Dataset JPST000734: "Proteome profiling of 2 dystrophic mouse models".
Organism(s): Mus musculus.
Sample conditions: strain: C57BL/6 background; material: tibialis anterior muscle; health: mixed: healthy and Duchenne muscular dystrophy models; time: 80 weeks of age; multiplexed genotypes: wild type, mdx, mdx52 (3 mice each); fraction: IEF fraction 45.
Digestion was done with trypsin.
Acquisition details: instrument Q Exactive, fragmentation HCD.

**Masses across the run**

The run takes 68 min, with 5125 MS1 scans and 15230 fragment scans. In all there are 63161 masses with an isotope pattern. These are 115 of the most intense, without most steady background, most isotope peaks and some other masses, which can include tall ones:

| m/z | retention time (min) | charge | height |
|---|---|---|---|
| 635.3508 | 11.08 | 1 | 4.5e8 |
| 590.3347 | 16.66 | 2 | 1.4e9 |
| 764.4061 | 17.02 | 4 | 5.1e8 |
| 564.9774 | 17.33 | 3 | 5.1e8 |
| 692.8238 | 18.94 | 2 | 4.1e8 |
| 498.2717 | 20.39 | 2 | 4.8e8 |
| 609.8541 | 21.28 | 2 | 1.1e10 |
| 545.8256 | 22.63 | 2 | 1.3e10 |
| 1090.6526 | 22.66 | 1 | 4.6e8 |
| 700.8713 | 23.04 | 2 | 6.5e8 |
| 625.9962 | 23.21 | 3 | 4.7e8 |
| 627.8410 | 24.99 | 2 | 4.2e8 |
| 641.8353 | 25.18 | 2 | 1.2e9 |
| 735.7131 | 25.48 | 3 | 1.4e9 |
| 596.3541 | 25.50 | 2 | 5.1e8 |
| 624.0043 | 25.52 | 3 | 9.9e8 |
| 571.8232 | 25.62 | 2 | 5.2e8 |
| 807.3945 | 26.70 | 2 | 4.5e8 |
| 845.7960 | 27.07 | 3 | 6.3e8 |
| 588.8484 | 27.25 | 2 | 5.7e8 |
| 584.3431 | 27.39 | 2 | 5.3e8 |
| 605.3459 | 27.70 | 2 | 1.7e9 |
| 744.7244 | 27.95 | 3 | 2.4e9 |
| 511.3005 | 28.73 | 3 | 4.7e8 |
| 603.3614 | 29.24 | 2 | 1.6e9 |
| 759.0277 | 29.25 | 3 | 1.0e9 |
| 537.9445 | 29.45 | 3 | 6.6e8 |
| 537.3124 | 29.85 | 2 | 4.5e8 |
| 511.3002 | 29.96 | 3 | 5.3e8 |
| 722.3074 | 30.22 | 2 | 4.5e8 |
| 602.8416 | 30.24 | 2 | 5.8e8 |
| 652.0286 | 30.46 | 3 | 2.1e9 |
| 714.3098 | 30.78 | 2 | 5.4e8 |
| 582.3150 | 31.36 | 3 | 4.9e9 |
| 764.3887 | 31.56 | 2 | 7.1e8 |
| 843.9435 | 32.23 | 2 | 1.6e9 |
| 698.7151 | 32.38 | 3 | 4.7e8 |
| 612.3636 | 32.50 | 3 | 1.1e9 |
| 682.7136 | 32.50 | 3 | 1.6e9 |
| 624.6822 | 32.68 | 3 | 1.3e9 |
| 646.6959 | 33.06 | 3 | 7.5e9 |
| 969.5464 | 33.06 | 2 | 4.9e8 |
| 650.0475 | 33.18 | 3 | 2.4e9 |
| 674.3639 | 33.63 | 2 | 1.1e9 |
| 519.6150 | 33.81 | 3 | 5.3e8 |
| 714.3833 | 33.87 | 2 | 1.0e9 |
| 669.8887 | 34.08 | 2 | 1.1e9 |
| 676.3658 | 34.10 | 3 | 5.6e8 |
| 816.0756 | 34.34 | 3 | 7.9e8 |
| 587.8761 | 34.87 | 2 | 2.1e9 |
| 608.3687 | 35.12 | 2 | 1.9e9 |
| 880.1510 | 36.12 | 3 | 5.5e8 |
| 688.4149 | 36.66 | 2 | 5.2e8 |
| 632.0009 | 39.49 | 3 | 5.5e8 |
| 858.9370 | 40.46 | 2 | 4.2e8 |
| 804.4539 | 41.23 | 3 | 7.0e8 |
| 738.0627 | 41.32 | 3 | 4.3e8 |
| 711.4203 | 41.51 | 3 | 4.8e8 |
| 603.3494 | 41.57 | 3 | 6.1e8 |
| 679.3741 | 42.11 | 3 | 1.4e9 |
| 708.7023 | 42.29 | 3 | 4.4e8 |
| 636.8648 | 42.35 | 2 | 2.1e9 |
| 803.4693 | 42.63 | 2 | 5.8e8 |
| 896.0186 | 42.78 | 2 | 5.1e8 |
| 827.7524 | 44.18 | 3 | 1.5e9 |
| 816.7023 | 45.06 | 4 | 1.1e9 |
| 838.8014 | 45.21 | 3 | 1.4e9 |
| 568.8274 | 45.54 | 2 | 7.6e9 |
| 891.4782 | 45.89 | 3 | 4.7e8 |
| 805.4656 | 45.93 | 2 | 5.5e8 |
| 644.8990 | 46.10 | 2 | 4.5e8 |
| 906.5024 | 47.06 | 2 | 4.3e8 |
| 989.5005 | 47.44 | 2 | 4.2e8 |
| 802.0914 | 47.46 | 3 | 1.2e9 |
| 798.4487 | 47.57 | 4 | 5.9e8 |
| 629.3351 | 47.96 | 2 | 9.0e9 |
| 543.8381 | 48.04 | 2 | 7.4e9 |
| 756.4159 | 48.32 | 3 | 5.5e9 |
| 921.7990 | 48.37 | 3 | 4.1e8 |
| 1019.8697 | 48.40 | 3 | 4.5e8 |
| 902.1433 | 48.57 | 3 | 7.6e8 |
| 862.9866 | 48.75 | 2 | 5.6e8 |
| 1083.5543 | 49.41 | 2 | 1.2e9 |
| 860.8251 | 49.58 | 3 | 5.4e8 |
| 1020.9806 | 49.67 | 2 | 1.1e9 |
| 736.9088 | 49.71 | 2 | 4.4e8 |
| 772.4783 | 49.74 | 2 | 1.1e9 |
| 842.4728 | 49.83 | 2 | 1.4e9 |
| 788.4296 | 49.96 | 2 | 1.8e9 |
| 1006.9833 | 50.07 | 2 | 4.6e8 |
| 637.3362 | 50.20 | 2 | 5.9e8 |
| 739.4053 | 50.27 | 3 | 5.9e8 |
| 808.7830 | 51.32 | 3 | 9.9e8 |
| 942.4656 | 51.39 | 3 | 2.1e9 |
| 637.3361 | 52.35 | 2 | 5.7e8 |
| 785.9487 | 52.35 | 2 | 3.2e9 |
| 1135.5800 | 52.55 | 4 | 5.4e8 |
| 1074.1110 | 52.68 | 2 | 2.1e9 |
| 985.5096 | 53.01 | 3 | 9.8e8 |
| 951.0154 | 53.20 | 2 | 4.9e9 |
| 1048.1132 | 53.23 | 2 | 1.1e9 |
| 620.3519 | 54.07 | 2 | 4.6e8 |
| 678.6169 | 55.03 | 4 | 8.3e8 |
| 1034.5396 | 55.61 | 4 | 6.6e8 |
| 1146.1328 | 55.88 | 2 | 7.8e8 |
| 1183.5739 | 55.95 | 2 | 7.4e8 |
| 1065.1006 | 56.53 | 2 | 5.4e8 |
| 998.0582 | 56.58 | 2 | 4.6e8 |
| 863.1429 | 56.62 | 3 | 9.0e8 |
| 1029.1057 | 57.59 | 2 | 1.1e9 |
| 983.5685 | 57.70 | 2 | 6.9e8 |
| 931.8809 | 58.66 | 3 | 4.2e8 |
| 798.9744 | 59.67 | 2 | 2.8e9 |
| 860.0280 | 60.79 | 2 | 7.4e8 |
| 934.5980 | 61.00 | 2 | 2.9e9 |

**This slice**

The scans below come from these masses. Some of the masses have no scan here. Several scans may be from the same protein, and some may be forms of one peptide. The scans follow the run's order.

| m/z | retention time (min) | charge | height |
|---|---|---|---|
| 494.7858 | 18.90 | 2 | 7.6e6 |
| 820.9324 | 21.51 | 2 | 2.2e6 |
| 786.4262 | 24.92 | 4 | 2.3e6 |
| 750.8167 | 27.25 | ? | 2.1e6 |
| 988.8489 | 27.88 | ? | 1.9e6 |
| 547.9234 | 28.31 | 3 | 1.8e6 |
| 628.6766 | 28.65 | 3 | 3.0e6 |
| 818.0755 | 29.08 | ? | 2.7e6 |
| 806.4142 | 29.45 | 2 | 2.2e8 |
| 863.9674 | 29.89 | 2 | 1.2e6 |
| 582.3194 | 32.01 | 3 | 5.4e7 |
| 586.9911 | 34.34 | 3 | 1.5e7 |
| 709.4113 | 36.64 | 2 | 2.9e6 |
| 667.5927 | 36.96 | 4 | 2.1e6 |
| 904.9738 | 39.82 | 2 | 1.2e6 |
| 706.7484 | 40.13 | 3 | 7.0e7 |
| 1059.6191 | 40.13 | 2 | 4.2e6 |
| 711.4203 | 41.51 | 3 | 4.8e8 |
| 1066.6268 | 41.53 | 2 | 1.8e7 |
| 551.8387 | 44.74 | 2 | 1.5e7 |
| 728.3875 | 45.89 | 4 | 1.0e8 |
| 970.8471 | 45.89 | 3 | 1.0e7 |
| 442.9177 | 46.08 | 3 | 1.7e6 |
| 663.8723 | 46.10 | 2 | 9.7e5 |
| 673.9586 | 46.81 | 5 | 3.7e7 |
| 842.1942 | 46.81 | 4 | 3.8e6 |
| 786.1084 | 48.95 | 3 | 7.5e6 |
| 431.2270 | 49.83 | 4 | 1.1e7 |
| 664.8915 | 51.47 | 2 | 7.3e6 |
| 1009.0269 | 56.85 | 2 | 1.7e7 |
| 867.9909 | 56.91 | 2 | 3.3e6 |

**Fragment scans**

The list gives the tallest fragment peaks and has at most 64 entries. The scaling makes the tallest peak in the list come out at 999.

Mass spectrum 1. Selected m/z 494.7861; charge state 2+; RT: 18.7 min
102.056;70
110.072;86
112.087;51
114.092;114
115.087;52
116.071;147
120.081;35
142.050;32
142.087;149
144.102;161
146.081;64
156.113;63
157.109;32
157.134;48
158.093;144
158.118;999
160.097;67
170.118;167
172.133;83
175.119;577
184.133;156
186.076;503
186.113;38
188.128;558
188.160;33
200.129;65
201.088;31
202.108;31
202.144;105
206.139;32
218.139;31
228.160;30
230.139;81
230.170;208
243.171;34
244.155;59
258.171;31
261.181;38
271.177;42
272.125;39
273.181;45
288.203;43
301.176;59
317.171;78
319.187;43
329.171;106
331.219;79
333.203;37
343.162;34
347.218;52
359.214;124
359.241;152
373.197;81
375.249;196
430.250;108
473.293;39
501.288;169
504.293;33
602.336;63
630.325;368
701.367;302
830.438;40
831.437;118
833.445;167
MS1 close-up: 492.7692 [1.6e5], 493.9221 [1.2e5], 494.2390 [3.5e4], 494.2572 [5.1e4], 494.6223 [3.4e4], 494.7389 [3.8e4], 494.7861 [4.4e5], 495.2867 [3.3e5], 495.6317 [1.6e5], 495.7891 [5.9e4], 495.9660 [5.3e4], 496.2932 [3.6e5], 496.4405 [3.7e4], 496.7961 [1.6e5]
Putative IDs:
- [+229.1629]-Q[+0.9840]AAEAIR (0.99)
From: Myosin-4 (Myh4, Q5SX39)
Annotated peaks:
y1 +R	175.119
y2 +I	288.203
y3 +A	359.241
b1 +[+229.1629]-Q[+0.9840]	359.214
b2 +A	430.250
b3 +A	501.288
b4 +E	630.325
b5 +A	701.367
y1-H2O	157.109
y1-NH3	158.093
y2-NH3	271.177
a1	331.219
a3	473.293
a4	602.336
int(AAE)	272.125
int(AAEA)	343.162
E immonium	102.056
R-NH3 immonium	112.087
tag ion	230.170

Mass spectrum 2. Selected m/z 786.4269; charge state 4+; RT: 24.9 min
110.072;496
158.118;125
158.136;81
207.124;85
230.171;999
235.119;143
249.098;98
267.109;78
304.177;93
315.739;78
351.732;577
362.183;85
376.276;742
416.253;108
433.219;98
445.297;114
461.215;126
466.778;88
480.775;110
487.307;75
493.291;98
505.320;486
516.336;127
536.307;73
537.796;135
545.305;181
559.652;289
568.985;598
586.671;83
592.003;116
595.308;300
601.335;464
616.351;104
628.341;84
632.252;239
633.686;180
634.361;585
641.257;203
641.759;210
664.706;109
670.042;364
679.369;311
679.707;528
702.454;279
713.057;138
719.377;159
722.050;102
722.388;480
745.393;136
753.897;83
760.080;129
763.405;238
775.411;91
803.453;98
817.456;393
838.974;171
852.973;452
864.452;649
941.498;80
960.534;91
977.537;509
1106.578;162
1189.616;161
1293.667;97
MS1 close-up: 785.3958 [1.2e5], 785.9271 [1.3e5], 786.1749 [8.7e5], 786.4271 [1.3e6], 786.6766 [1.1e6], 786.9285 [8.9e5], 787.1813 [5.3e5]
Putative IDs:
- [+229.1629]-K[+229.1629]DEENDSK[+229.1629]APPHELTEEEK[+229.1629] picked at isotope +1 (0.99)
From: Cytoplasmic dynein 1 intermediate chain 2 (Dync1i2, O88487)
Annotated peaks:
y1 +K[+229.1629]	376.276
y2 +E	505.320
y3 +E	634.361
y4 +E	763.405
y5 +T	864.452
y6 +L	977.537
y7 +E	1106.578
y10^2+ +PPH	719.377
b2 +[+229.1629]-K[+229.1629]D	702.454
b2^2+	351.732
b3^2+ +E	416.253
b4 +E	960.534
b4^2+	480.775
b5^2+ +N	537.796
b6 +D	1189.616
b6^2+	595.308
b8^2+ +SK[+229.1629]	817.456
b8^3+	545.305
b9^2+ +A	852.973
b9^3+	568.985
b10^3+ +P	601.335
b11^3+ +P	633.686
b12^3+ +H	679.369
b13^3+ +E	722.388
b14^3+ +L	760.080
y2-H2O	487.307
y3-H2O	616.351
y4-H2O	745.393
int(PH-CO)	207.124
int(PH)	235.119
int(HE-H2O)	249.098
int(HE)	267.109
int(SK[+229.1629])	445.297
int(PPHE)	461.215
int(SK[+229.1629]A)	516.336
H immonium	110.072
tag ion	230.171
b12^3+ M+1	679.707

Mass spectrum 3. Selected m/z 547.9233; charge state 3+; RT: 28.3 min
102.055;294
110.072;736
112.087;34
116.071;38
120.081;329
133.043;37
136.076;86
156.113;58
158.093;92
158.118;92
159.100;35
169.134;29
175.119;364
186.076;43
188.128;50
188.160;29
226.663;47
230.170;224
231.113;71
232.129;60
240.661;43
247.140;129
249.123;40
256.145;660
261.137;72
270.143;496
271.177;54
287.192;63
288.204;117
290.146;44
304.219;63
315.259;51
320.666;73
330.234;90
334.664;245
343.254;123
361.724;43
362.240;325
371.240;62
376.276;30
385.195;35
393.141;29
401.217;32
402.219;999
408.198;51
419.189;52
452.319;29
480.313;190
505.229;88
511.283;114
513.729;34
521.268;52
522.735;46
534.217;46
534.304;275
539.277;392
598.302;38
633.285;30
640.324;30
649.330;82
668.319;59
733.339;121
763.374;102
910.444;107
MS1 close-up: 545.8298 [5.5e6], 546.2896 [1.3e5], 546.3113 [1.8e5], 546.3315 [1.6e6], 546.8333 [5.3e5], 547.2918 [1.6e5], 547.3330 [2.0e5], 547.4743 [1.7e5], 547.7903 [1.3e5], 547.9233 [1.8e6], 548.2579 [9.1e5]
Putative IDs:
- [+229.1629]-GDHEFNDYM[+15.9949]IR (0.99)
From: Cap-specific mRNA (nucleoside-2'-O-)-methyltransferase 1 (Cmtr1, Q9DBC3)
Annotated peaks:
y1 +R	175.119
y2 +I	288.204
y4 +YM[+15.9949]	598.302
b1 +[+229.1629]-G	287.192
b2 +D	402.219
b3 +H	539.277
b3^2+	270.143
b4 +E	668.319
b4^2+	334.664
b5^2+ +F	408.198
b7^2+ +ND	522.735
y1-NH3	158.093
y2-NH3	271.177
y3-CH4SO	371.240
y4-CH4SO	534.304
y5-CH4SO	649.330
y6-CH4SO	763.374
y7-CH4SO	910.444
b3-H2O	521.268
b3-H2O^2+	261.137
b7-H2O^2+	513.729
a3	511.283
a4	640.324
int(NDY)	393.141
E immonium	102.055
H immonium	110.072
R-NH3 immonium	112.087
F immonium	120.081
Y immonium	136.076
tag ion	230.170

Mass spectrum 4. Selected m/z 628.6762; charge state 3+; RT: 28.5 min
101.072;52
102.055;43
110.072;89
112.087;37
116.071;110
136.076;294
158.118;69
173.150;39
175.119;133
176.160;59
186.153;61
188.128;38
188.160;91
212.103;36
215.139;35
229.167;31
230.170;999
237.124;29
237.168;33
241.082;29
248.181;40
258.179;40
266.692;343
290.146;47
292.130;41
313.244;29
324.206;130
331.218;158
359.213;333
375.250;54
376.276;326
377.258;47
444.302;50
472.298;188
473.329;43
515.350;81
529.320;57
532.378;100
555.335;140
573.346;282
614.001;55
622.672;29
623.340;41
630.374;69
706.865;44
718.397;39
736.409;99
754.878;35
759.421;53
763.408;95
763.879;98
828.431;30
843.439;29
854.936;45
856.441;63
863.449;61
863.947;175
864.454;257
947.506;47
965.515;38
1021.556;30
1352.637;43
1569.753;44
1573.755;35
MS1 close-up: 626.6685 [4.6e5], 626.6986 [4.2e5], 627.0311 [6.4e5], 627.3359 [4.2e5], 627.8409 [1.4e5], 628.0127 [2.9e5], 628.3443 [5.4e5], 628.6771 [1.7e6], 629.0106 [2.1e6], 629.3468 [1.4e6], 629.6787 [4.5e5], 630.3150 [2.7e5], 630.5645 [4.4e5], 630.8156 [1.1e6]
Putative IDs:
- [+229.1629]-ELTYQTE[+14.0157]EDRK[+229.1629] (0.75)
- [+229.1629]-ELTYQTEE[+14.0157]DRK[+229.1629] (0.15)
Too few site-determining ions to place the modification firmly.
From: Myosin-4 (Myh4, Q5SX39) (or a close relative)
Annotated peaks for the leading candidate:
y1 +K[+229.1629]	376.276
y2 +R	532.378
y2^2+	266.692
y3^2+ +D	324.206
y9^2+	706.865
y10^2+ +L	763.408
b1 +[+229.1629]-E	359.213
b2 +L	472.298
b3 +T	573.346
b4 +Y	736.409
b6 +QT	965.515
b9 +E[+14.0157]ED	1352.637
b10^2+ +R	754.878
y2-NH3	515.350
y2-NH3^2+	258.179
y3-NH3	630.374
y4-NH3	759.421
b3-H2O	555.335
b4-H2O	718.397
b6-H2O	947.506
a1	331.218
a2	444.302
precursor-H2O^3+	622.672
int(LT)	215.139
int(YQ)	292.130
Q immonium	101.072
E immonium	102.055
R-NH3 immonium	112.087
Y immonium	136.076
tag ion	230.170

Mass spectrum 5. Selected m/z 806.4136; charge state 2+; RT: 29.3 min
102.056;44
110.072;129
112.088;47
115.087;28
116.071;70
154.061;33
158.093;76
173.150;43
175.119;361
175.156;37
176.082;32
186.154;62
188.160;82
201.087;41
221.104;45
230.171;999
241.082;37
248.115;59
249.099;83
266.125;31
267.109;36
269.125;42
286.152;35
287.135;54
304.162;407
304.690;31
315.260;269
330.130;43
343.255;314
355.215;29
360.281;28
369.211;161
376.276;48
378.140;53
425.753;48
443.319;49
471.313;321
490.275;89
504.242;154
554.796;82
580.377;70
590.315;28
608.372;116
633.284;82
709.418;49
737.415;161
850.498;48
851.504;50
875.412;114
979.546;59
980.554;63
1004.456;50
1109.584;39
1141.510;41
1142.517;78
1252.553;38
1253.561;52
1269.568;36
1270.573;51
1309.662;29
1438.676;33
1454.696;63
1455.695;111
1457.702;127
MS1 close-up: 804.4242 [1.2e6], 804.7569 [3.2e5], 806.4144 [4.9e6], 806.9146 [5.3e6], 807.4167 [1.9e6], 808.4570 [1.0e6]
Putative IDs:
- [+229.1629]-IQHELEEAEER (0.50)
- [+229.1629]-LQHELEEAEER (0.50)
Leucine and isoleucine cannot be told apart here.
From: Myosin-4 (Myh4, Q5SX39) (or a close relative)
Annotated peaks for the leading candidate:
y1 +R	175.119
y2 +E	304.162
y4 +AE	504.242
y5 +E	633.284
y7 +LE	875.412
y8 +E	1004.456
y9 +H	1141.510
y10 +Q	1269.568
b1 +[+229.1629]-I	343.255
b2 +Q	471.313
b3 +H	608.372
b4 +E	737.415
b5 +L	850.498
b5^2+	425.753
b6 +E	979.546
b6^2+	490.275
b7^2+ +E	554.796
b8^2+ +A	590.315
y1-NH3	158.093
y2-H2O	286.152
y2-NH3	287.135
y10-NH3	1252.553
a1	315.260
a2	443.319
a3	580.377
a4	709.418
int(EA)	201.087
int(HE-H2O)	249.099
int(QH)	266.125
int(HE)	267.109
int(EEA)	330.130
E immonium	102.056
H immonium	110.072
R-NH3 immonium	112.088
tag ion	230.171
b5 M+1	851.504
b6 M+1	980.554
y10-NH3 M+1	1253.561
y10 M+1	1270.573

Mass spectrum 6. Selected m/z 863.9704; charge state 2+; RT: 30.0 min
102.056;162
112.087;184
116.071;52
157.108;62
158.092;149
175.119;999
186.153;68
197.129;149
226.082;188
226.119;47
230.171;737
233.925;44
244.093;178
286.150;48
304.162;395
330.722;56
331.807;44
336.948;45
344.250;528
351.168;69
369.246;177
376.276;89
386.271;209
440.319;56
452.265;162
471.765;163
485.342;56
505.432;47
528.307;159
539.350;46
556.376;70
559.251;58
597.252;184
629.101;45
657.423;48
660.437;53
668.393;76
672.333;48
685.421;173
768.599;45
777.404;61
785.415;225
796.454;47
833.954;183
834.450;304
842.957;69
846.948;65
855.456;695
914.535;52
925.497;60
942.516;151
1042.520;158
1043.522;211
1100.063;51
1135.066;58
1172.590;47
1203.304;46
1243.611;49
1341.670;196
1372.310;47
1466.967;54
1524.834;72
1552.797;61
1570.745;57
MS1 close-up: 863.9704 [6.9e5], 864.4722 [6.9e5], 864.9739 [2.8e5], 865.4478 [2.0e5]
Putative IDs:
- [+229.1629]-RVAEQELLD[-18.0106]ASER (0.70)
- [+229.1629]-RVAEQELLDAS[-18.0106]ER (0.10)
- [+229.1629]-RVAEQELLDASE[-18.0106]R (0.10)
Too few site-determining ions to place the modification firmly.
From: Myosin-4 (Myh4, Q5SX39)
Annotated peaks for the leading candidate:
y1 +R	175.119
y2 +E	304.162
y5 +D[-18.0106]AS	559.251
y6 +L	672.333
y7 +L	785.415
y9 +QE	1042.520
y12 +VAE	1341.670
b1 +[+229.1629]-R	386.271
b2 +V	485.342
b3 +A	556.376
b4 +E	685.421
b6 +QE	942.516
b6^2+	471.765
b7^2+ +L	528.307
y1-H2O	157.108
y1-NH3	158.092
y2-H2O	286.150
b3-NH3	539.350
b4-NH3	668.393
b5-NH3	796.454
b6-NH3	925.497
a4	657.423
precursor-NH3^2+	855.456
E immonium	102.056
R-NH3 immonium	112.087
tag ion	230.171

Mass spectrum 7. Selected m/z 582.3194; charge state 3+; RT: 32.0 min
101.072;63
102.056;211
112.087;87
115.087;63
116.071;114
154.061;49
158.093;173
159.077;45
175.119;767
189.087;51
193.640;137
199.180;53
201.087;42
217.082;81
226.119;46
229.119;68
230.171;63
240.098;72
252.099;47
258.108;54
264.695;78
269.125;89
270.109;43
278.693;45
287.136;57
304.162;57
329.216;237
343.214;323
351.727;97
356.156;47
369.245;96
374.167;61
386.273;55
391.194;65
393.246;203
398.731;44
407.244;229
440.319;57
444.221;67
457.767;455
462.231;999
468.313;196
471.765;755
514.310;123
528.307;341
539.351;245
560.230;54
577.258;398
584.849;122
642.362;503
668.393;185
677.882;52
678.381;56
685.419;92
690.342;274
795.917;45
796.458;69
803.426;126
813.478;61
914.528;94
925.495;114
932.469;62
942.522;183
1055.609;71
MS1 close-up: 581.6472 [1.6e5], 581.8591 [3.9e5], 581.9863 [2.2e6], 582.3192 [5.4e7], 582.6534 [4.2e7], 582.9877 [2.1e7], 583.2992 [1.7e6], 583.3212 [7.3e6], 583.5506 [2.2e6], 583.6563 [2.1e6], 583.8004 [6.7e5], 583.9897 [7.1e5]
Putative IDs:
- [+229.1629]-RVAEQELLDASER (0.99)
From: Myosin-4 (Myh4, Q5SX39)
Annotated peaks:
y1 +R	175.119
y2 +E	304.162
y3 +S	391.194
y4 +A	462.231
y5 +D	577.258
y6 +L	690.342
y7 +L	803.426
y8 +E	932.469
b1 +[+229.1629]-R	386.273
b1^2+	193.640
b3^2+ +VA	278.693
b4 +E	685.419
b4^2+	343.214
b5 +Q	813.478
b5^2+	407.244
b6 +E	942.522
b6^2+	471.765
b7 +L	1055.609
b7^2+	528.307
b8^2+ +L	584.849
b9^2+ +D	642.362
b10^2+ +A	677.882
y1-NH3	158.093
y2-NH3	287.136
y3-NH3	374.167
y4-H2O	444.221
y5-NH3	560.230
b2-NH3	468.313
b3-NH3	539.351
b4-NH3	668.393
b5-NH3	796.458
b5-NH3^2+	398.731
b6-NH3	925.495
a6	914.528
int(AS)	159.077
int(SE-CO)	189.087
int(AE)	201.087
int(SE)	217.082
int(LD)	229.119
int(EQ-H2O)	240.098
int(EQ)	258.108
Q immonium	101.072
E immonium	102.056
R-NH3 immonium	112.087
tag ion	230.171
b10^2+ M+1	678.381

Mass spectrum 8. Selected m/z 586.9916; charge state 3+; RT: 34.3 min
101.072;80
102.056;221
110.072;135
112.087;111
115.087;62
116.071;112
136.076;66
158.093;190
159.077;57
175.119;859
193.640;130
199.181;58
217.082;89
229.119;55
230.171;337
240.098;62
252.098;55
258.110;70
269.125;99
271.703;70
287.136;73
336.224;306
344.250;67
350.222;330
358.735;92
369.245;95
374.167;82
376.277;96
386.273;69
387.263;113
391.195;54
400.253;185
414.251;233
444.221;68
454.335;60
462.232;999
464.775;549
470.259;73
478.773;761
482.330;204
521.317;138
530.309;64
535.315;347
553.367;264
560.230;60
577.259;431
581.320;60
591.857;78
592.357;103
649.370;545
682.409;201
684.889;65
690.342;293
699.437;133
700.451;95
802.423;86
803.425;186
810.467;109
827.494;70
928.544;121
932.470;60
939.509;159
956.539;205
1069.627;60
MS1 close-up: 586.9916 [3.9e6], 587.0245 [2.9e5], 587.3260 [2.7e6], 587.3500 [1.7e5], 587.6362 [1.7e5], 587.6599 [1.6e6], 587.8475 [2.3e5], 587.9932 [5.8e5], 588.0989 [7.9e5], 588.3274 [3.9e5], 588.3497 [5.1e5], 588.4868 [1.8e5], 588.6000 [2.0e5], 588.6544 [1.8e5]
Putative IDs: no reliable match

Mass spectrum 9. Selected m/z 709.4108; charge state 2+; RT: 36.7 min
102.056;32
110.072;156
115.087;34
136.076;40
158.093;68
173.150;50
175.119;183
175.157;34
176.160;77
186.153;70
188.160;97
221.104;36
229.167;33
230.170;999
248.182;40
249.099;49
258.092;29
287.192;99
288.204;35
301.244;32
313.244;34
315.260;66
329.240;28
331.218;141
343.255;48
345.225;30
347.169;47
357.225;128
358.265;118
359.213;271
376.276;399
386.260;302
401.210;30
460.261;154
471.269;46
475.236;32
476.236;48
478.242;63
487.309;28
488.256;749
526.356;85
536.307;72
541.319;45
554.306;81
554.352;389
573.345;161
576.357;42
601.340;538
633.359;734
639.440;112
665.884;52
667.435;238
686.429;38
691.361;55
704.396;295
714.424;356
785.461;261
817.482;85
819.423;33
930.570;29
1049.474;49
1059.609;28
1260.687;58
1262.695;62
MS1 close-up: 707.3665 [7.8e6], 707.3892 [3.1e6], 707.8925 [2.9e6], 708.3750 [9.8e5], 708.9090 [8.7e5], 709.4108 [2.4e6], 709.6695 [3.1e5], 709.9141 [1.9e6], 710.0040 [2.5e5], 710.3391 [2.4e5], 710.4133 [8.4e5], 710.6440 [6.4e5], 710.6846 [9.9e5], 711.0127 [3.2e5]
Putative IDs:
- [+229.1629]-EEIIAPC[+57.0215]K[+229.1629] (0.99)
From: Rho-associated protein kinase 2 (Rock2, P70336)
Annotated peaks:
y1 +K[+229.1629]	376.276
y2 +C[+57.0215]	536.307
y3 +P	633.359
y4 +A	704.396
y5 +I	817.482
y6 +I	930.570
y7 +E	1059.609
b1 +[+229.1629]-E	359.213
b2 +E	488.256
b3 +I	601.340
b4 +I	714.424
b5 +A	785.461
y1-H2O	358.265
a1	331.218
a2	460.261
a3	573.345
a4	686.429
int(PC[+57.0215])	258.092
E immonium	102.056
tag ion	230.170

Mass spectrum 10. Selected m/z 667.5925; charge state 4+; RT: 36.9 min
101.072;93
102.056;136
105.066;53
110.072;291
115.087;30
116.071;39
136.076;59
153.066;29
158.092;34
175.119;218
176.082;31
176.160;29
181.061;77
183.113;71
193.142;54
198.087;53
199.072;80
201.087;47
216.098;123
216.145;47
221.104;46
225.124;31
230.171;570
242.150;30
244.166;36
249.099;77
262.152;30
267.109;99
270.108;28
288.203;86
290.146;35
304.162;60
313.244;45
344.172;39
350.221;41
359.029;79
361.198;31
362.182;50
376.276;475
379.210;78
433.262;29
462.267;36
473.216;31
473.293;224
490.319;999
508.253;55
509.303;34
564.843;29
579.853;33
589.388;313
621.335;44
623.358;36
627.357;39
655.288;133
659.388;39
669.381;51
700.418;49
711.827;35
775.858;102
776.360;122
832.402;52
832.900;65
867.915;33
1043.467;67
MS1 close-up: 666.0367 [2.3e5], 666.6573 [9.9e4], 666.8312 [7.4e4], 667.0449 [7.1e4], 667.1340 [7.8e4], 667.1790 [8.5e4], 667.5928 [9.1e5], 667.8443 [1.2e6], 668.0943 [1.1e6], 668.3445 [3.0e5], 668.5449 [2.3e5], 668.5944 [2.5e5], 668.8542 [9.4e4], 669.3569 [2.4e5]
Putative IDs:
- IQHELEEAEERADIAESQVNK[+229.1629] (0.50)
- LQHELEEAEERADIAESQVNK[+229.1629] (0.50)
Leucine and isoleucine cannot be told apart here.
From: Myosin-4 (Myh4, Q5SX39) (or a close relative)
Annotated peaks for the leading candidate:
y1 +K[+229.1629]	376.276
y2 +N	490.319
y3 +V	589.388
b2 +IQ	242.150
b3 +H	379.210
b4 +E	508.253
b5 +L	621.335
b13^2+	775.858
b14^2+ +I	832.402
b15^2+ +A	867.915
y2-NH3	473.293
y4-NH3	700.418
b2-NH3	225.124
b3-H2O	361.198
b3-NH3	362.182
int(SQ-H2O)	198.087
int(EA)	201.087
int(SQ)	216.098
int(HE-H2O)	249.099
int(HE)	267.109
Q immonium	101.072
E immonium	102.056
H immonium	110.072
tag ion	230.171
b13^2+ M+1	776.360
b14^2+ M+1	832.900

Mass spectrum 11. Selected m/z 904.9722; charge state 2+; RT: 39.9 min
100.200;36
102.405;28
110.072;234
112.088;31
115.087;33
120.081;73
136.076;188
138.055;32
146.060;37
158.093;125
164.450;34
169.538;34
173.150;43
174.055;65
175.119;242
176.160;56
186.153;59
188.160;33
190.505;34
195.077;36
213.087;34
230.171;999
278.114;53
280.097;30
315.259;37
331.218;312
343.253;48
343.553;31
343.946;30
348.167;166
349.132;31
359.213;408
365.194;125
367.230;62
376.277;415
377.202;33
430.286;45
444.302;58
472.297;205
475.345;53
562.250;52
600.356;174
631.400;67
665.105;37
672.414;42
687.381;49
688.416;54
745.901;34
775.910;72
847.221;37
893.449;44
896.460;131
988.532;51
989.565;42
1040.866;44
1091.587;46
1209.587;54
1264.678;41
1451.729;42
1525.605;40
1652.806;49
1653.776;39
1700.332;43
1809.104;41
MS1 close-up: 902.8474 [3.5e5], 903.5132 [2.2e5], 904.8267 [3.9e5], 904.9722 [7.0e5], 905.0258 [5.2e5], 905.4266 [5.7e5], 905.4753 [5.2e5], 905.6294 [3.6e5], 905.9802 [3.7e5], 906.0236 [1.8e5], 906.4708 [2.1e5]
Putative IDs:
- [+229.1629]-ELQSTQAQLSEW[+3.9949]R (0.90)
From: Myosin-14 (Myh14, Q6URW6)
Annotated peaks:
y1 +R	175.119
y2 +W[+3.9949]	365.194
y7	893.449
y10 +STQ	1209.587
b1 +[+229.1629]-E	359.213
b2 +L	472.297
b3 +Q	600.356
y1-NH3	158.093
y2-NH3	348.167
a1	331.218
a2	444.302
precursor-NH3^2+	896.460
R-NH3 immonium	112.088
tag ion	230.171

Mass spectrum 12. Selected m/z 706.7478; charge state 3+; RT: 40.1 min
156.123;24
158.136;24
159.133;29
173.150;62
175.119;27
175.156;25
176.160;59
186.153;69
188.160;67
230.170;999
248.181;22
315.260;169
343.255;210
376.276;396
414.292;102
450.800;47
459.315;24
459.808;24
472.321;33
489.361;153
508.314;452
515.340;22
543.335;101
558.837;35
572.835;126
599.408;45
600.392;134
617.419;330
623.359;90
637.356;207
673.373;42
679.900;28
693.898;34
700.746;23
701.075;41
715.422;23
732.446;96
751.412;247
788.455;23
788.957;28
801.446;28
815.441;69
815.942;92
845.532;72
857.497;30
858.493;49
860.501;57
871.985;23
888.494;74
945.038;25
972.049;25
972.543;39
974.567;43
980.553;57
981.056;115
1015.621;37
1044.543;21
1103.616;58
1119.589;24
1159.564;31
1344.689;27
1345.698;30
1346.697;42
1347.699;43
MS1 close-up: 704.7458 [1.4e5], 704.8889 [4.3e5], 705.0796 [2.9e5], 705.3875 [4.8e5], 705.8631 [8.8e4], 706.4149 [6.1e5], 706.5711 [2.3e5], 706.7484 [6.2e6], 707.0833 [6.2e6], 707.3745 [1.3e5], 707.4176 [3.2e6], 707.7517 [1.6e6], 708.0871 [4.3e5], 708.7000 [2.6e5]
Putative IDs:
- [+229.1629]-IAEK[+229.1629]DEEIDQLK[+229.1629] (0.99)
From: Myosin-4 (Myh4, Q5SX39) (or a close relative)
Annotated peaks:
y1 +K[+229.1629]	376.276
y2 +L	489.361
y3 +Q	617.419
y4 +D	732.446
y5 +I	845.532
y6 +E	974.567
y7 +E	1103.616
y9^2+ +K[+229.1629]D	788.455
y11^2+ +AE	888.494
b1 +[+229.1629]-I	343.255
b2 +A	414.292
b3 +E	543.335
b4^2+ +K[+229.1629]	450.800
b5 +D	1015.621
b5^2+	508.314
b6^2+ +E	572.835
b7^2+ +E	637.356
b8^2+ +I	693.898
b9^2+ +D	751.412
b10^2+ +Q	815.441
b11^2+ +L	871.985
y3-H2O	599.408
y3-NH3	600.392
y4-NH3	715.422
a1	315.260
a3	515.340
precursor-H2O^3+	700.746
precursor-NH3^3+	701.075
int(AEK[+229.1629]D)	673.373
tag ion	230.170
y9^2+ M+1	788.957
b10^2+ M+1	815.942

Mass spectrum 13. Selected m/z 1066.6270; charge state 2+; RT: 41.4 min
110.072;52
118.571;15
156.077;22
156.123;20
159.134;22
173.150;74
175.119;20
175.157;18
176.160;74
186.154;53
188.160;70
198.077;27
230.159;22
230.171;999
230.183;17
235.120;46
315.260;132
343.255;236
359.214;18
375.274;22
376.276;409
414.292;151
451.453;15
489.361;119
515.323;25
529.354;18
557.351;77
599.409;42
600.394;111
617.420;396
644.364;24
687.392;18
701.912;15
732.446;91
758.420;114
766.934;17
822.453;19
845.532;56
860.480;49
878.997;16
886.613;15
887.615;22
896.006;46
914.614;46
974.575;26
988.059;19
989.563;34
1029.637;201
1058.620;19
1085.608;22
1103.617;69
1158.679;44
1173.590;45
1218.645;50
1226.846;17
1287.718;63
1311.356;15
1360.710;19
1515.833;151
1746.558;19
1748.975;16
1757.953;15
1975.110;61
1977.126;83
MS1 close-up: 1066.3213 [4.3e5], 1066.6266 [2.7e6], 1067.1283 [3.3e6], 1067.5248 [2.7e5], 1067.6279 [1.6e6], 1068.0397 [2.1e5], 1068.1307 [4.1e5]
Compared with scan 12, this peptide measures about 14.02 Da heavier. Shared peaks include that scan's b2, y1, y2, y3, y4, y5, y6 and y7. Shifted by that mass, divided by the ion's charge: scan 12's b3 to 557.351, b5 to 1029.637, b7^2+ to 644.364, b9^2+ to 758.420, b10^2+ to 822.453.
Putative IDs:
- [+229.1629]-IAE[+14.0157]K[+229.1629]DEEIDQLK[+229.1629] (0.90)
From: Myosin-4 (Myh4, Q5SX39) (or a close relative)
Annotated peaks:
y1 +K[+229.1629]	376.276
y2 +L	489.361
y3 +Q	617.420
y4 +D	732.446
y5 +I	845.532
y6 +E	974.575
y7 +E	1103.617
y8 +D	1218.645
b1 +[+229.1629]-I	343.255
b2 +A	414.292
b3 +E[+14.0157]	557.351
b4 +K[+229.1629]	914.614
b5 +D	1029.637
b6 +E	1158.679
b7 +E	1287.718
b7^2+	644.364
b9 +ID	1515.833
b9^2+	758.420
b10^2+ +Q	822.453
b11^2+ +L	878.997
y3-H2O	599.409
y3-NH3	600.394
y7-H2O	1085.608
a1	315.260
a3	529.354
a4	886.613
int(AE[+14.0157]K[+229.1629]D)	687.392
tag ion	230.171

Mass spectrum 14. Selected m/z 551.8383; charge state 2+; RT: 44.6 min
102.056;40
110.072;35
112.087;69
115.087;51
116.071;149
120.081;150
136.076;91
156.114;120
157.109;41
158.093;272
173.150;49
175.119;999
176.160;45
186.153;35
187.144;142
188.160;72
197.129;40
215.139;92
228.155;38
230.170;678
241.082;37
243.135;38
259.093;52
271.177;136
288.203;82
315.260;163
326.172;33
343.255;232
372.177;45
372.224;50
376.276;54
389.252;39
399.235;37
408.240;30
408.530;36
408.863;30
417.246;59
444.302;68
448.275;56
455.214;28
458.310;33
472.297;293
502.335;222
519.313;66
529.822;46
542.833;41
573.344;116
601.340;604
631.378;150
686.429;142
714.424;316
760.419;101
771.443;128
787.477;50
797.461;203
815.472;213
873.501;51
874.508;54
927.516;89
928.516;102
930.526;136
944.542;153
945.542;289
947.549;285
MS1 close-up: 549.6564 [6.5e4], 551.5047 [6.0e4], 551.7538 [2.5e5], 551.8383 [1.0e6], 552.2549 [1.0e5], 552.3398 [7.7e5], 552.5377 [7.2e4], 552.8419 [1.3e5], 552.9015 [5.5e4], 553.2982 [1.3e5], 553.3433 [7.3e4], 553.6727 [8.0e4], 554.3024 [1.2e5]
Putative IDs:
- [+229.1629]-LEELTLR (0.98)
From: Hypoxia up-regulated protein 1 (Hyou1, Q9JKR6)
Annotated peaks:
y1 +R	175.119
y2 +L	288.203
y3 +T	389.252
y4 +L	502.335
y5 +E	631.378
y6 +E	760.419
b1 +[+229.1629]-L	343.255
b2 +E	472.297
b3 +E	601.340
b4 +L	714.424
b5 +T	815.472
y1-H2O	157.109
y1-NH3	158.093
y2-NH3	271.177
y3-NH3	372.224
b5-H2O	797.461
a1	315.260
a2	444.302
a3	573.344
a4	686.429
a5	787.477
precursor-H2O^2+	542.833
int(LT-CO)	187.144
int(LT-H2O)	197.129
int(LT)	215.139
int(EE-H2O)	241.082
int(EL)	243.135
int(EE)	259.093
int(EEL)	372.177
E immonium	102.056
R-NH3 immonium	112.087
tag ion	230.170

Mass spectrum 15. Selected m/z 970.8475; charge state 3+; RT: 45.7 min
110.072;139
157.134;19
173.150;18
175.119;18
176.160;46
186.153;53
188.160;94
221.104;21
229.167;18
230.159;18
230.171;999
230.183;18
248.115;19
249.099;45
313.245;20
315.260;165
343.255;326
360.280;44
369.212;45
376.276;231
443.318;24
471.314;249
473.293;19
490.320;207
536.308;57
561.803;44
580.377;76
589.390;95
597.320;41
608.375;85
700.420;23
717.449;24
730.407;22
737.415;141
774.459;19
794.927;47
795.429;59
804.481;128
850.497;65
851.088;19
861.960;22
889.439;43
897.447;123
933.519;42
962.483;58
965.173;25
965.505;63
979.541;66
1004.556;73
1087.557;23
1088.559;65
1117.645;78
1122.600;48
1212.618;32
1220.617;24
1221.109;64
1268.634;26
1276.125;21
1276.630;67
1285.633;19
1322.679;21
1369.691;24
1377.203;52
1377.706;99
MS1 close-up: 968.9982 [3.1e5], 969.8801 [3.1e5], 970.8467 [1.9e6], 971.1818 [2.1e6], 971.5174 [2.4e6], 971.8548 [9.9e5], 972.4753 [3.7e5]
Putative IDs:
- [+229.1629]-IQHELEE[+14.0157]AEERADIAESQVNK[+229.1629] (0.45)
- [+229.1629]-LQHELEE[+14.0157]AEERADIAESQVNK[+229.1629] (0.45)
Leucine and isoleucine cannot be told apart here.
From: Myosin-4 (Myh4, Q5SX39) (or a close relative)
Annotated peaks for the leading candidate:
y1 +K[+229.1629]	376.276
y2 +N	490.320
y3 +V	589.390
y4 +Q	717.449
y5 +S	804.481
y6 +E	933.519
y7 +A	1004.556
y8 +I	1117.645
y11^2+ +RAD	730.407
y12^2+ +E	794.927
y17^2+	1087.557
y19^2+ +HE	1220.617
b1 +[+229.1629]-I	343.255
b2 +Q	471.314
b3 +H	608.375
b4 +E	737.415
b4^2+	369.212
b5 +L	850.497
b6 +E	979.541
b7 +E[+14.0157]	1122.600
b7^2+	561.803
b8^2+ +A	597.320
b9 +E	1322.679
b13^2+	897.447
y2-NH3	473.293
y4-NH3	700.420
y20-NH3^2+	1276.125
a1	315.260
a2	443.318
a3	580.377
precursor-NH3^3+	965.173
H immonium	110.072
tag ion	230.171
y12^2+ M+1	795.429
precursor-NH3^3+ M+1	965.505
y19^2+ M+1	1221.109

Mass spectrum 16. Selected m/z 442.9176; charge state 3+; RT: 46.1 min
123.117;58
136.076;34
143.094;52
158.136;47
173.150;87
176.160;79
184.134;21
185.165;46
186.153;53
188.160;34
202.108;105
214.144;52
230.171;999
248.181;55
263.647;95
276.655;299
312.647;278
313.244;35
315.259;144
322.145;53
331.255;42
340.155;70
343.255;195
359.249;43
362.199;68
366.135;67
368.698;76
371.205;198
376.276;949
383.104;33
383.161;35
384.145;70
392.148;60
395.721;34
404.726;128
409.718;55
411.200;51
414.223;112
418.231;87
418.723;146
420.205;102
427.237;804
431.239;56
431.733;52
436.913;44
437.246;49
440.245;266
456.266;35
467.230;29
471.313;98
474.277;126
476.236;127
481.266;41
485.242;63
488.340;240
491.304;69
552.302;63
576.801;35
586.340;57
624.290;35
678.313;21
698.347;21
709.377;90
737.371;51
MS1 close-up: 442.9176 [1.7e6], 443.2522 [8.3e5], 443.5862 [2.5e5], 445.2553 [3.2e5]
Putative IDs:
- [+229.1629]-LQDLVDK[+229.1629], carrying a calcium ion in place of two protons (+37.947 Da) at an undetermined site (0.90)
From: Myosin-4 (Myh4, Q5SX39) (or a close relative)
Annotated peaks:
y1 +K[+229.1629]	376.276
y2 +D	491.304
b1 +[+229.1629]-L	343.255
b2 +Q	471.313
b3 +D[+37.9469]	624.290
b4 +L	737.371
y1-NH3	359.249
y2-NH3	474.277
y5-NH3^2+	420.205
a1	315.259
a4	709.377
precursor-H2O^3+	436.913
int(D[+37.9469]LV)	366.135
tag ion	230.171
precursor-H2O^3+ M+1	437.246

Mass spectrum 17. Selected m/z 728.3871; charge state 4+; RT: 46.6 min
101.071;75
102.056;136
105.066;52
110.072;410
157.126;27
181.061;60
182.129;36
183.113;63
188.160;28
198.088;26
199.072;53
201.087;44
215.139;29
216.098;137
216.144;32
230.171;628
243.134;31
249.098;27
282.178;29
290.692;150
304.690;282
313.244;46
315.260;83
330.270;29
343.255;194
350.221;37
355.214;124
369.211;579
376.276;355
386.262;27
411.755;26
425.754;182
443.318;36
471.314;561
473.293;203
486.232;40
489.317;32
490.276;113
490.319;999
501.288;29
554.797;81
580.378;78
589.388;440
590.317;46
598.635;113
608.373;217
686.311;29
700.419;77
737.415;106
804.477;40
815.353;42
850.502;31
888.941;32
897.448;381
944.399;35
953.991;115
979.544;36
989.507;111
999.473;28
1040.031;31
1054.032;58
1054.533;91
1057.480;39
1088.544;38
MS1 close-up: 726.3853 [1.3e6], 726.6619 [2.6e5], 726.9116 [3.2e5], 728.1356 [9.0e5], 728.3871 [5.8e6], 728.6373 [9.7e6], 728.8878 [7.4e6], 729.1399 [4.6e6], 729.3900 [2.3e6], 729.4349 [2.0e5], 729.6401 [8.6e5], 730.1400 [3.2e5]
Putative IDs:
- [+229.1629]-IQHELEEAEE[+14.0157]RADIAESQVNK[+229.1629] (0.25)
- [+229.1629]-LQHELEEAEE[+14.0157]RADIAESQVNK[+229.1629] (0.25)
- [+229.1629]-IQHELEEAE[+14.0157]ERADIAESQVNK[+229.1629] (0.25)
- [+229.1629]-IQHELEEAEERAD[+14.0157]IAESQVNK[+229.1629] (0.05)
From: Myosin-4 (Myh4, Q5SX39) (or a close relative)
Annotated peaks for the leading candidate:
y1 +K[+229.1629]	376.276
y2 +N	490.319
y3 +V	589.388
y5 +SQ	804.477
b1 +[+229.1629]-I	343.255
b2 +Q	471.314
b3 +H	608.373
b3^2+	304.690
b4 +E	737.415
b4^2+	369.211
b5 +L	850.502
b5^2+	425.754
b6 +E	979.544
b6^2+	490.276
b7^2+ +E	554.797
b8^2+ +A	590.317
b13^2+	897.448
b13^3+	598.635
b14^2+ +I	953.991
b15^2+ +A	989.507
b16^2+ +E	1054.032
y2-NH3	473.293
y4-NH3	700.419
b13-NH3^2+	888.941
b17-H2O^2+	1088.544
a1	315.260
a2	443.318
a3	580.378
int(SQ-H2O)	198.088
int(EA)	201.087
int(EL-CO)	215.139
int(SQ)	216.098
int(EL)	243.134
int(E[+14.0157]RAD)	486.232
Q immonium	101.071
E immonium	102.056
H immonium	110.072
tag ion	230.171
b16^2+ M+1	1054.533

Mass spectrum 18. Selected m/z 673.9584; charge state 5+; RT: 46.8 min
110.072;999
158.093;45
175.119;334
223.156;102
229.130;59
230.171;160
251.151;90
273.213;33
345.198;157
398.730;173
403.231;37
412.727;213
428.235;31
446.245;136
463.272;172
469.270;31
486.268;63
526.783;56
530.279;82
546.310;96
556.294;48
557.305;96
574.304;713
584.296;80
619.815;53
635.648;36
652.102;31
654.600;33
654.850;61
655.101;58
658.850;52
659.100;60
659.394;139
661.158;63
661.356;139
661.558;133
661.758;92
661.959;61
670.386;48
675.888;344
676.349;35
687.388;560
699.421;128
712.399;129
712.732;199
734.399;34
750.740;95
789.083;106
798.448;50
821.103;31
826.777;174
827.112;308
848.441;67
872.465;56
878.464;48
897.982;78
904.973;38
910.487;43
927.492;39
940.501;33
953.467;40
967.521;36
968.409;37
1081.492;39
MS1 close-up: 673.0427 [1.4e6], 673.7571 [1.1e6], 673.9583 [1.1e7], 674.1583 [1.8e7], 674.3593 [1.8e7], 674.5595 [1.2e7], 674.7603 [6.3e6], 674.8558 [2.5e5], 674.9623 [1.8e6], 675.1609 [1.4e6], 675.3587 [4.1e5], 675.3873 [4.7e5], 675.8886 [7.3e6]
Putative IDs:
- [+229.1629]-DTQLHLDDALRGQDD[-18.0106]LK[+229.1629]EQLAM[+15.9949]VER (0.40)
- [+229.1629]-DTQLHLDDALRGQD[-18.0106]DLK[+229.1629]EQLAM[+15.9949]VER (0.35)
- [+229.1629]-DTQLHLDDALRGQDDLK[+229.1629]E[-18.0106]QLAM[+15.9949]VER (0.05)
Too few site-determining ions to place the modification firmly.
From: Myosin-4 (Myh4, Q5SX39)
Annotated peaks for the leading candidate:
y1 +R	175.119
y3 +VE	403.231
b1 +[+229.1629]-D	345.198
b2 +T	446.245
b3 +Q	574.304
b4 +L	687.388
b5^2+ +H	412.727
b6^2+ +L	469.270
b7^2+ +D	526.783
b8^2+ +D	584.296
b9^2+ +A	619.815
b15^3+	635.648
y1-NH3	158.093
y4-CH4SO	486.268
y5-CH4SO	557.305
y6-CH4SO	670.386
y7-CH4SO	798.448
y8-CH4SO	927.492
b2-H2O	428.235
b3-H2O	556.294
a3	546.310
a4	659.394
precursor-CH4SO^5+	661.158
int(LH-CO)	223.156
int(LH)	251.151
H immonium	110.072
tag ion	230.171
precursor-CH4SO^5+ M+1	661.356
precursor-CH4SO^5+ M+2	661.558
precursor-CH4SO^5+ M+3	661.758

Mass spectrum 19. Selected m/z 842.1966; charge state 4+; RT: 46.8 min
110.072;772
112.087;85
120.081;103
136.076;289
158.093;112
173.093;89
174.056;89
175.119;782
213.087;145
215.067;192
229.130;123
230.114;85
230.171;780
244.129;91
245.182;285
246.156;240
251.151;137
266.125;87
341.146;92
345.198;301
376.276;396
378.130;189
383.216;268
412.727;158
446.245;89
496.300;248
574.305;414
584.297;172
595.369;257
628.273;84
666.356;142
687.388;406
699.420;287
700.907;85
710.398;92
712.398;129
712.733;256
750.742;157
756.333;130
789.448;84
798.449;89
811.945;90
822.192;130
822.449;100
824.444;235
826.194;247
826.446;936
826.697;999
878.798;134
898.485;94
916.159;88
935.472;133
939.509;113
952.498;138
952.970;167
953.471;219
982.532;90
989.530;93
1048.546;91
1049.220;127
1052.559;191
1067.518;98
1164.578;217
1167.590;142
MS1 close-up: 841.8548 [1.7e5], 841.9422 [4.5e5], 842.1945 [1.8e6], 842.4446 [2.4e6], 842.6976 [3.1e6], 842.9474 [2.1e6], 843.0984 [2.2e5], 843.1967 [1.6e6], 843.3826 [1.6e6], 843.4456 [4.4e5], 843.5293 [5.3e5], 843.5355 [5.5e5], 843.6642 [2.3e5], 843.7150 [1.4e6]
Putative IDs:
- [+229.1629]-DTQLHLDDALRGQDD[-18.0106]LK[+229.1629]EQLAM[+15.9949]VER (0.20)
- [+229.1629]-DTQLHLDDALRGQD[-18.0106]DLK[+229.1629]EQLAM[+15.9949]VER (0.20)
Too few site-determining ions to place the modification firmly.
From: Myosin-4 (Myh4, Q5SX39), if the peptide is right
Annotated peaks for the leading candidate:
y1 +R	175.119
b1 +[+229.1629]-D	345.198
b2 +T	446.245
b3 +Q	574.305
b4 +L	687.388
b5 +H	824.444
b5^2+	412.727
b7 +LD	1052.559
b8 +D	1167.590
b8^2+	584.297
b15^2+	952.970
b21^3+	939.509
y1-NH3	158.093
y7-CH4SO	798.449
precursor-CH4SO^4+	826.194
H immonium	110.072
R-NH3 immonium	112.087
tag ion	230.171
precursor-CH4SO^4+ M+1	826.446
precursor-CH4SO^4+ M+2	826.697
b15^2+ M+1	953.471

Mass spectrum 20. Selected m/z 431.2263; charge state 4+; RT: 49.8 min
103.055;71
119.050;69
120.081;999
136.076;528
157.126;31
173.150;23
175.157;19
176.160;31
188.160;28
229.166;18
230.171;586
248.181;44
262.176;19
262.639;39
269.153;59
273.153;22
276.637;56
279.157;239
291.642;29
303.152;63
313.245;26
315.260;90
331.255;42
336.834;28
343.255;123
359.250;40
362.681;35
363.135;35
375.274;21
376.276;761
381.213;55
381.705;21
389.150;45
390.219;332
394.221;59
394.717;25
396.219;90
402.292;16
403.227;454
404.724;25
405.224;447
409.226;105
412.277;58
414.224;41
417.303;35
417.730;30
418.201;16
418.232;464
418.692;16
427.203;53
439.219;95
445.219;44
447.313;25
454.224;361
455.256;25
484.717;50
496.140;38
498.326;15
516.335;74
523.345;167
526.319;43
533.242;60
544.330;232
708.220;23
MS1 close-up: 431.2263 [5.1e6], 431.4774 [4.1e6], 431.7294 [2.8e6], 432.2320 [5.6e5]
Putative IDs:
- [+229.1629]-ISNIPDEYFK[+229.1629] with a calcium ion in place of two protons (+37.947 Da) (unlocalised) (0.90)
From: Lumican (Lum, P51885)
Annotated peaks:
y1 +K[+229.1629]	376.276
y2 +F	523.345
y2^2+	262.176
y4^2+ +E[+37.9469]Y	427.203
y5^2+ +D	484.717
y6^2+ +P	533.242
b1 +[+229.1629]-I	343.255
b3 +SN	544.330
y1-NH3	359.250
y4-H2O^2+	418.201
y4-NH3^2+	418.692
b2-H2O	412.277
b3-H2O	526.319
a1	315.260
a2	402.292
a3	516.335
F immonium	120.081
Y immonium	136.076
tag ion	230.171

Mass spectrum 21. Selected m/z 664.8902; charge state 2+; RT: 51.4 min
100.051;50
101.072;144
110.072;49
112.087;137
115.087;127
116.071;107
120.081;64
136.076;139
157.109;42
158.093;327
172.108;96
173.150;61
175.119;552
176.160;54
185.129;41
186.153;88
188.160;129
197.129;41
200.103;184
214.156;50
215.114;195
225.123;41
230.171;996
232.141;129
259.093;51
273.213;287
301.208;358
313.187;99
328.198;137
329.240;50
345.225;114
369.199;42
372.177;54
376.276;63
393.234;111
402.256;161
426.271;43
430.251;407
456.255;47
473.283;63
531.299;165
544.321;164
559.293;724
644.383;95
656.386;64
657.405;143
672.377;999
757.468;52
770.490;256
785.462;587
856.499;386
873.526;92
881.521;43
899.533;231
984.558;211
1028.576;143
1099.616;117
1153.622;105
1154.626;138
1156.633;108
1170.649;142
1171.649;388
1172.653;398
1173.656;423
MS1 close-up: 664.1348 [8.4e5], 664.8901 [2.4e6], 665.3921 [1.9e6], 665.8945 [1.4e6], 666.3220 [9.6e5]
Putative IDs:
- [+229.1629]-AEELLAQLGR (0.99)
From: Myosin-14 (Myh14, Q6URW6)
Annotated peaks:
y1 +R	175.119
y2 +G	232.141
y3 +L	345.225
y4 +Q	473.283
y5 +A	544.321
y6 +L	657.405
y7 +L	770.490
y8 +E	899.533
y9 +E	1028.576
b1 +[+229.1629]-A	301.208
b2 +E	430.251
b3 +E	559.293
b4 +L	672.377
b5 +L	785.462
b6 +A	856.499
b7 +Q	984.558
y1-H2O	157.109
y1-NH3	158.093
y2-NH3	215.114
y3-NH3	328.198
y4-NH3	456.255
y8-H2O	881.521
a1	273.213
a2	402.256
a3	531.299
a4	644.383
a5	757.468
int(AQ-CO)	172.108
int(LA)	185.129
int(AQ)	200.103
int(EE)	259.093
int(LAQ)	313.187
int(EEL)	372.177
int(LLAQ)	426.271
Q immonium	101.072
R-NH3 immonium	112.087
tag ion	230.171

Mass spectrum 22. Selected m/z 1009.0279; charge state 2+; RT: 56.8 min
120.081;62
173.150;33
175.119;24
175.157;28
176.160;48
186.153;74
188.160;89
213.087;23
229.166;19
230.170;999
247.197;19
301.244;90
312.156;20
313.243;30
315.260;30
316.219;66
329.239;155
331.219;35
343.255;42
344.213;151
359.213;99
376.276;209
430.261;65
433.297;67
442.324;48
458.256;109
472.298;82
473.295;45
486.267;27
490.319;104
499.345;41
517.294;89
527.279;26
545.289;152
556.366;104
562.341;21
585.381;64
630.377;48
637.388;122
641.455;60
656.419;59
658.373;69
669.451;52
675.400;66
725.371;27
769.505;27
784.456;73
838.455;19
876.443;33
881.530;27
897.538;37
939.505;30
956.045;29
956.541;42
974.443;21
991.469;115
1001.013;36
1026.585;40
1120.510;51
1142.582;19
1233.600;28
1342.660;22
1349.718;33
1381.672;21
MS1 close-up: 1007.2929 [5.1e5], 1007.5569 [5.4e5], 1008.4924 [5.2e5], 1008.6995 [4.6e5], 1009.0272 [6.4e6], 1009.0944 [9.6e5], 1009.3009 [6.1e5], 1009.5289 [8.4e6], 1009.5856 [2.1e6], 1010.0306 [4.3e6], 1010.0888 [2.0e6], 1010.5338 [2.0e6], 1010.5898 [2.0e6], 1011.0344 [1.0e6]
Putative IDs:
- [+229.1629]-NNSIW[+31.9898]DELFFNK[+229.1629] (0.90)
From: Long-chain-fatty-acid--CoA ligase 6 (Acsl6, Q91WC3)
Annotated peaks:
y1 +K[+229.1629]	376.276
y2 +N	490.319
y3 +F	637.388
y4 +F	784.456
y5 +L	897.538
y6 +E	1026.585
b1 +[+229.1629]-N	344.213
b2 +N	458.256
b3 +S	545.289
b4 +I	658.373
b5 +W[+31.9898]	876.443
b6 +D	991.469
b7 +E	1120.510
b8 +L	1233.600
y2-NH3	473.295
y8-NH3	1342.660
b3-H2O	527.279
b6-NH3	974.443
a1	316.219
a2	430.261
a3	517.294
a4	630.377
F immonium	120.081
tag ion	230.170

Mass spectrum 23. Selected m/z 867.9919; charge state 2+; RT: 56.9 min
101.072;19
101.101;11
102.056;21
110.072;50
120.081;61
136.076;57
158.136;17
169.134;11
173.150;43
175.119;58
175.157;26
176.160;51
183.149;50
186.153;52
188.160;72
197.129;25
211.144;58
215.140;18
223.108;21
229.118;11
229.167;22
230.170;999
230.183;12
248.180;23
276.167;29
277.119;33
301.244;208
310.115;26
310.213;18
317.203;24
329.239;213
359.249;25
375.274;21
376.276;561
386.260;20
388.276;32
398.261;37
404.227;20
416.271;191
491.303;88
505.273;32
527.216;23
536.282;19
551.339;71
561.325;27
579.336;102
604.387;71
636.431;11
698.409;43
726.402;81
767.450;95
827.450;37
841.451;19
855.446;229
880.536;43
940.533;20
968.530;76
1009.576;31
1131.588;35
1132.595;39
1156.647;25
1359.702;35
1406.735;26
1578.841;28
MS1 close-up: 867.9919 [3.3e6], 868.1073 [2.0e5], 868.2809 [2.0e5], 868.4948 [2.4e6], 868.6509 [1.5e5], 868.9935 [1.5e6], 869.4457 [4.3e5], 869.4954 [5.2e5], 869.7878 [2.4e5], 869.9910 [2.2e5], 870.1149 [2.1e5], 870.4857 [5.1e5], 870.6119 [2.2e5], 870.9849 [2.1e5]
Putative IDs:
- [+229.1629]-VSYFEIYLDK[+229.1629] (0.99)
From: Kinesin-1 heavy chain (Kif5b, Q61768) (or a close relative)
Annotated peaks:
y1 +K[+229.1629]	376.276
y2 +D	491.303
y3 +L	604.387
y4 +Y	767.450
y5 +I	880.536
y6 +E	1009.576
y7 +F	1156.647
y9 +SY	1406.735
b1 +[+229.1629]-V	329.239
b2 +S	416.271
b3 +Y	579.336
b4 +F	726.402
b5 +E	855.446
b6 +I	968.530
b7 +Y	1131.588
b9 +LD	1359.702
y1-NH3	359.249
b2-H2O	398.261
b3-H2O	561.325
a1	301.244
a2	388.276
a3	551.339
a4	698.409
a5	827.450
a6	940.533
int(LD)	229.118
int(FE)	277.119
int(SYFE)	527.216
E immonium	102.056
F immonium	120.081
Y immonium	136.076
tag ion	230.170
b7 M+1	1132.595

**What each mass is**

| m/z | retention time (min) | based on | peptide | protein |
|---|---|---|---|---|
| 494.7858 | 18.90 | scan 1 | [+229.1629]-Q[+0.9840]AAEAIR | Myh4 |
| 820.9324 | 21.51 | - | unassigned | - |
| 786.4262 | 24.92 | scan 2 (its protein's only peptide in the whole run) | [+229.1629]-K[+229.1629]DEENDSK[+229.1629]APPHELTEEEK[+229.1629] picked at isotope +1 | Dync1i2 (rests on one peptide) |
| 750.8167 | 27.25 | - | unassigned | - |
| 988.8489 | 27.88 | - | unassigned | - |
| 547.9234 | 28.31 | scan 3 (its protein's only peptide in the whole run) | [+229.1629]-GDHEFNDYM[+15.9949]IR | Cmtr1 (rests on one peptide) |
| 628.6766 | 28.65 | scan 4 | [+229.1629]-ELTYQTE[+14.0157]EDRK[+229.1629] (site uncertain) | Myh4 (or a close relative) |
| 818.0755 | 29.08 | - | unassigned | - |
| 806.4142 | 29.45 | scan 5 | [+229.1629]-IQHELEEAEER (I or L uncertain) | Myh4 (or a close relative) |
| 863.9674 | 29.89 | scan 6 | [+229.1629]-RVAEQELLD[-18.0106]ASER (site uncertain) | Myh4 |
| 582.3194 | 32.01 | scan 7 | [+229.1629]-RVAEQELLDASER | Myh4 |
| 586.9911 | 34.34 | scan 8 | unassigned | - |
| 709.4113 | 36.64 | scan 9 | [+229.1629]-EEIIAPC[+57.0215]K[+229.1629] | Rock2 |
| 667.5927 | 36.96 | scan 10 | IQHELEEAEERADIAESQVNK[+229.1629] (I or L uncertain) | Myh4 (or a close relative) |
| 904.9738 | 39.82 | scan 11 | [+229.1629]-ELQSTQAQLSEW[+3.9949]R | Myh14 |
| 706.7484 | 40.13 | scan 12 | [+229.1629]-IAEK[+229.1629]DEEIDQLK[+229.1629] | Myh4 (or a close relative) |
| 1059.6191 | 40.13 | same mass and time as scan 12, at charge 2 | [+229.1629]-IAEK[+229.1629]DEEIDQLK[+229.1629] | Myh4 (or a close relative) |
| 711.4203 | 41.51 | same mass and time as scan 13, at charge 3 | [+229.1629]-IAE[+14.0157]K[+229.1629]DEEIDQLK[+229.1629] | Myh4 (or a close relative) |
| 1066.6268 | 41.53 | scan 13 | [+229.1629]-IAE[+14.0157]K[+229.1629]DEEIDQLK[+229.1629] | Myh4 (or a close relative) |
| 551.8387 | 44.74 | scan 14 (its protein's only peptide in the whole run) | [+229.1629]-LEELTLR | Hyou1 (rests on one peptide) |
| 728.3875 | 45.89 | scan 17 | [+229.1629]-IQHELEEAEE[+14.0157]RADIAESQVNK[+229.1629] (site uncertain) | Myh4 (or a close relative) |
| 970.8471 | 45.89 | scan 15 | [+229.1629]-IQHELEE[+14.0157]AEERADIAESQVNK[+229.1629] (I or L uncertain) | Myh4 (or a close relative) |
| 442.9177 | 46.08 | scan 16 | [+229.1629]-LQDLVDK[+229.1629] with a calcium ion in place of two protons (+37.947 Da) (unlocalised) | Myh4 (or a close relative) |
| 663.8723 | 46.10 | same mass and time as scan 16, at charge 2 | [+229.1629]-LQDLVDK[+229.1629], carrying a calcium ion in place of two protons (+37.947 Da) at an undetermined site | Myh4 (or a close relative) |
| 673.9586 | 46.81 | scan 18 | [+229.1629]-DTQLHLDDALRGQDD[-18.0106]LK[+229.1629]EQLAM[+15.9949]VER (site uncertain) | Myh4 |
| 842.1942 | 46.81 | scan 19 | [+229.1629]-DTQLHLDDALRGQDD[-18.0106]LK[+229.1629]EQLAM[+15.9949]VER (only a guess) | Myh4, if the peptide is right |
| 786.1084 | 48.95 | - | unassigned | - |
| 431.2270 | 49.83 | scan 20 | [+229.1629]-ISNIPDEYFK[+229.1629] + a calcium ion in place of two protons (+37.947 Da) (site open) | Lum |
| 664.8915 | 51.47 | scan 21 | [+229.1629]-AEELLAQLGR | Myh14 |
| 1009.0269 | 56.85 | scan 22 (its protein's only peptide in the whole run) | [+229.1629]-NNSIW[+31.9898]DELFFNK[+229.1629] | Acsl6 (rests on one peptide) |
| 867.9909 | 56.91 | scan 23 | [+229.1629]-VSYFEIYLDK[+229.1629] | Kif5b (or a close relative) |

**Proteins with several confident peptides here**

- Scans 1, 4, 5, 6, 7, 10, 12, 13, 15, 16, 17 and 18: 8 peptides of Myosin-4 (Myh4, Q5SX39). These scans cover residues 1580-1591, 1639-1645, 1656-1680, 1704-1716, 1853-1863, 1868-1874 and 1903-1923 of its 1939 residues. 5 of the peptides could also come from a close relative. Scan 19 may belong here too.
- Scans 11 and 21: 2 peptides of Myosin-14 (Myh14, Q6URW6). These scans cover residues 1099-1108 and 1386-1398 of its 2000 residues.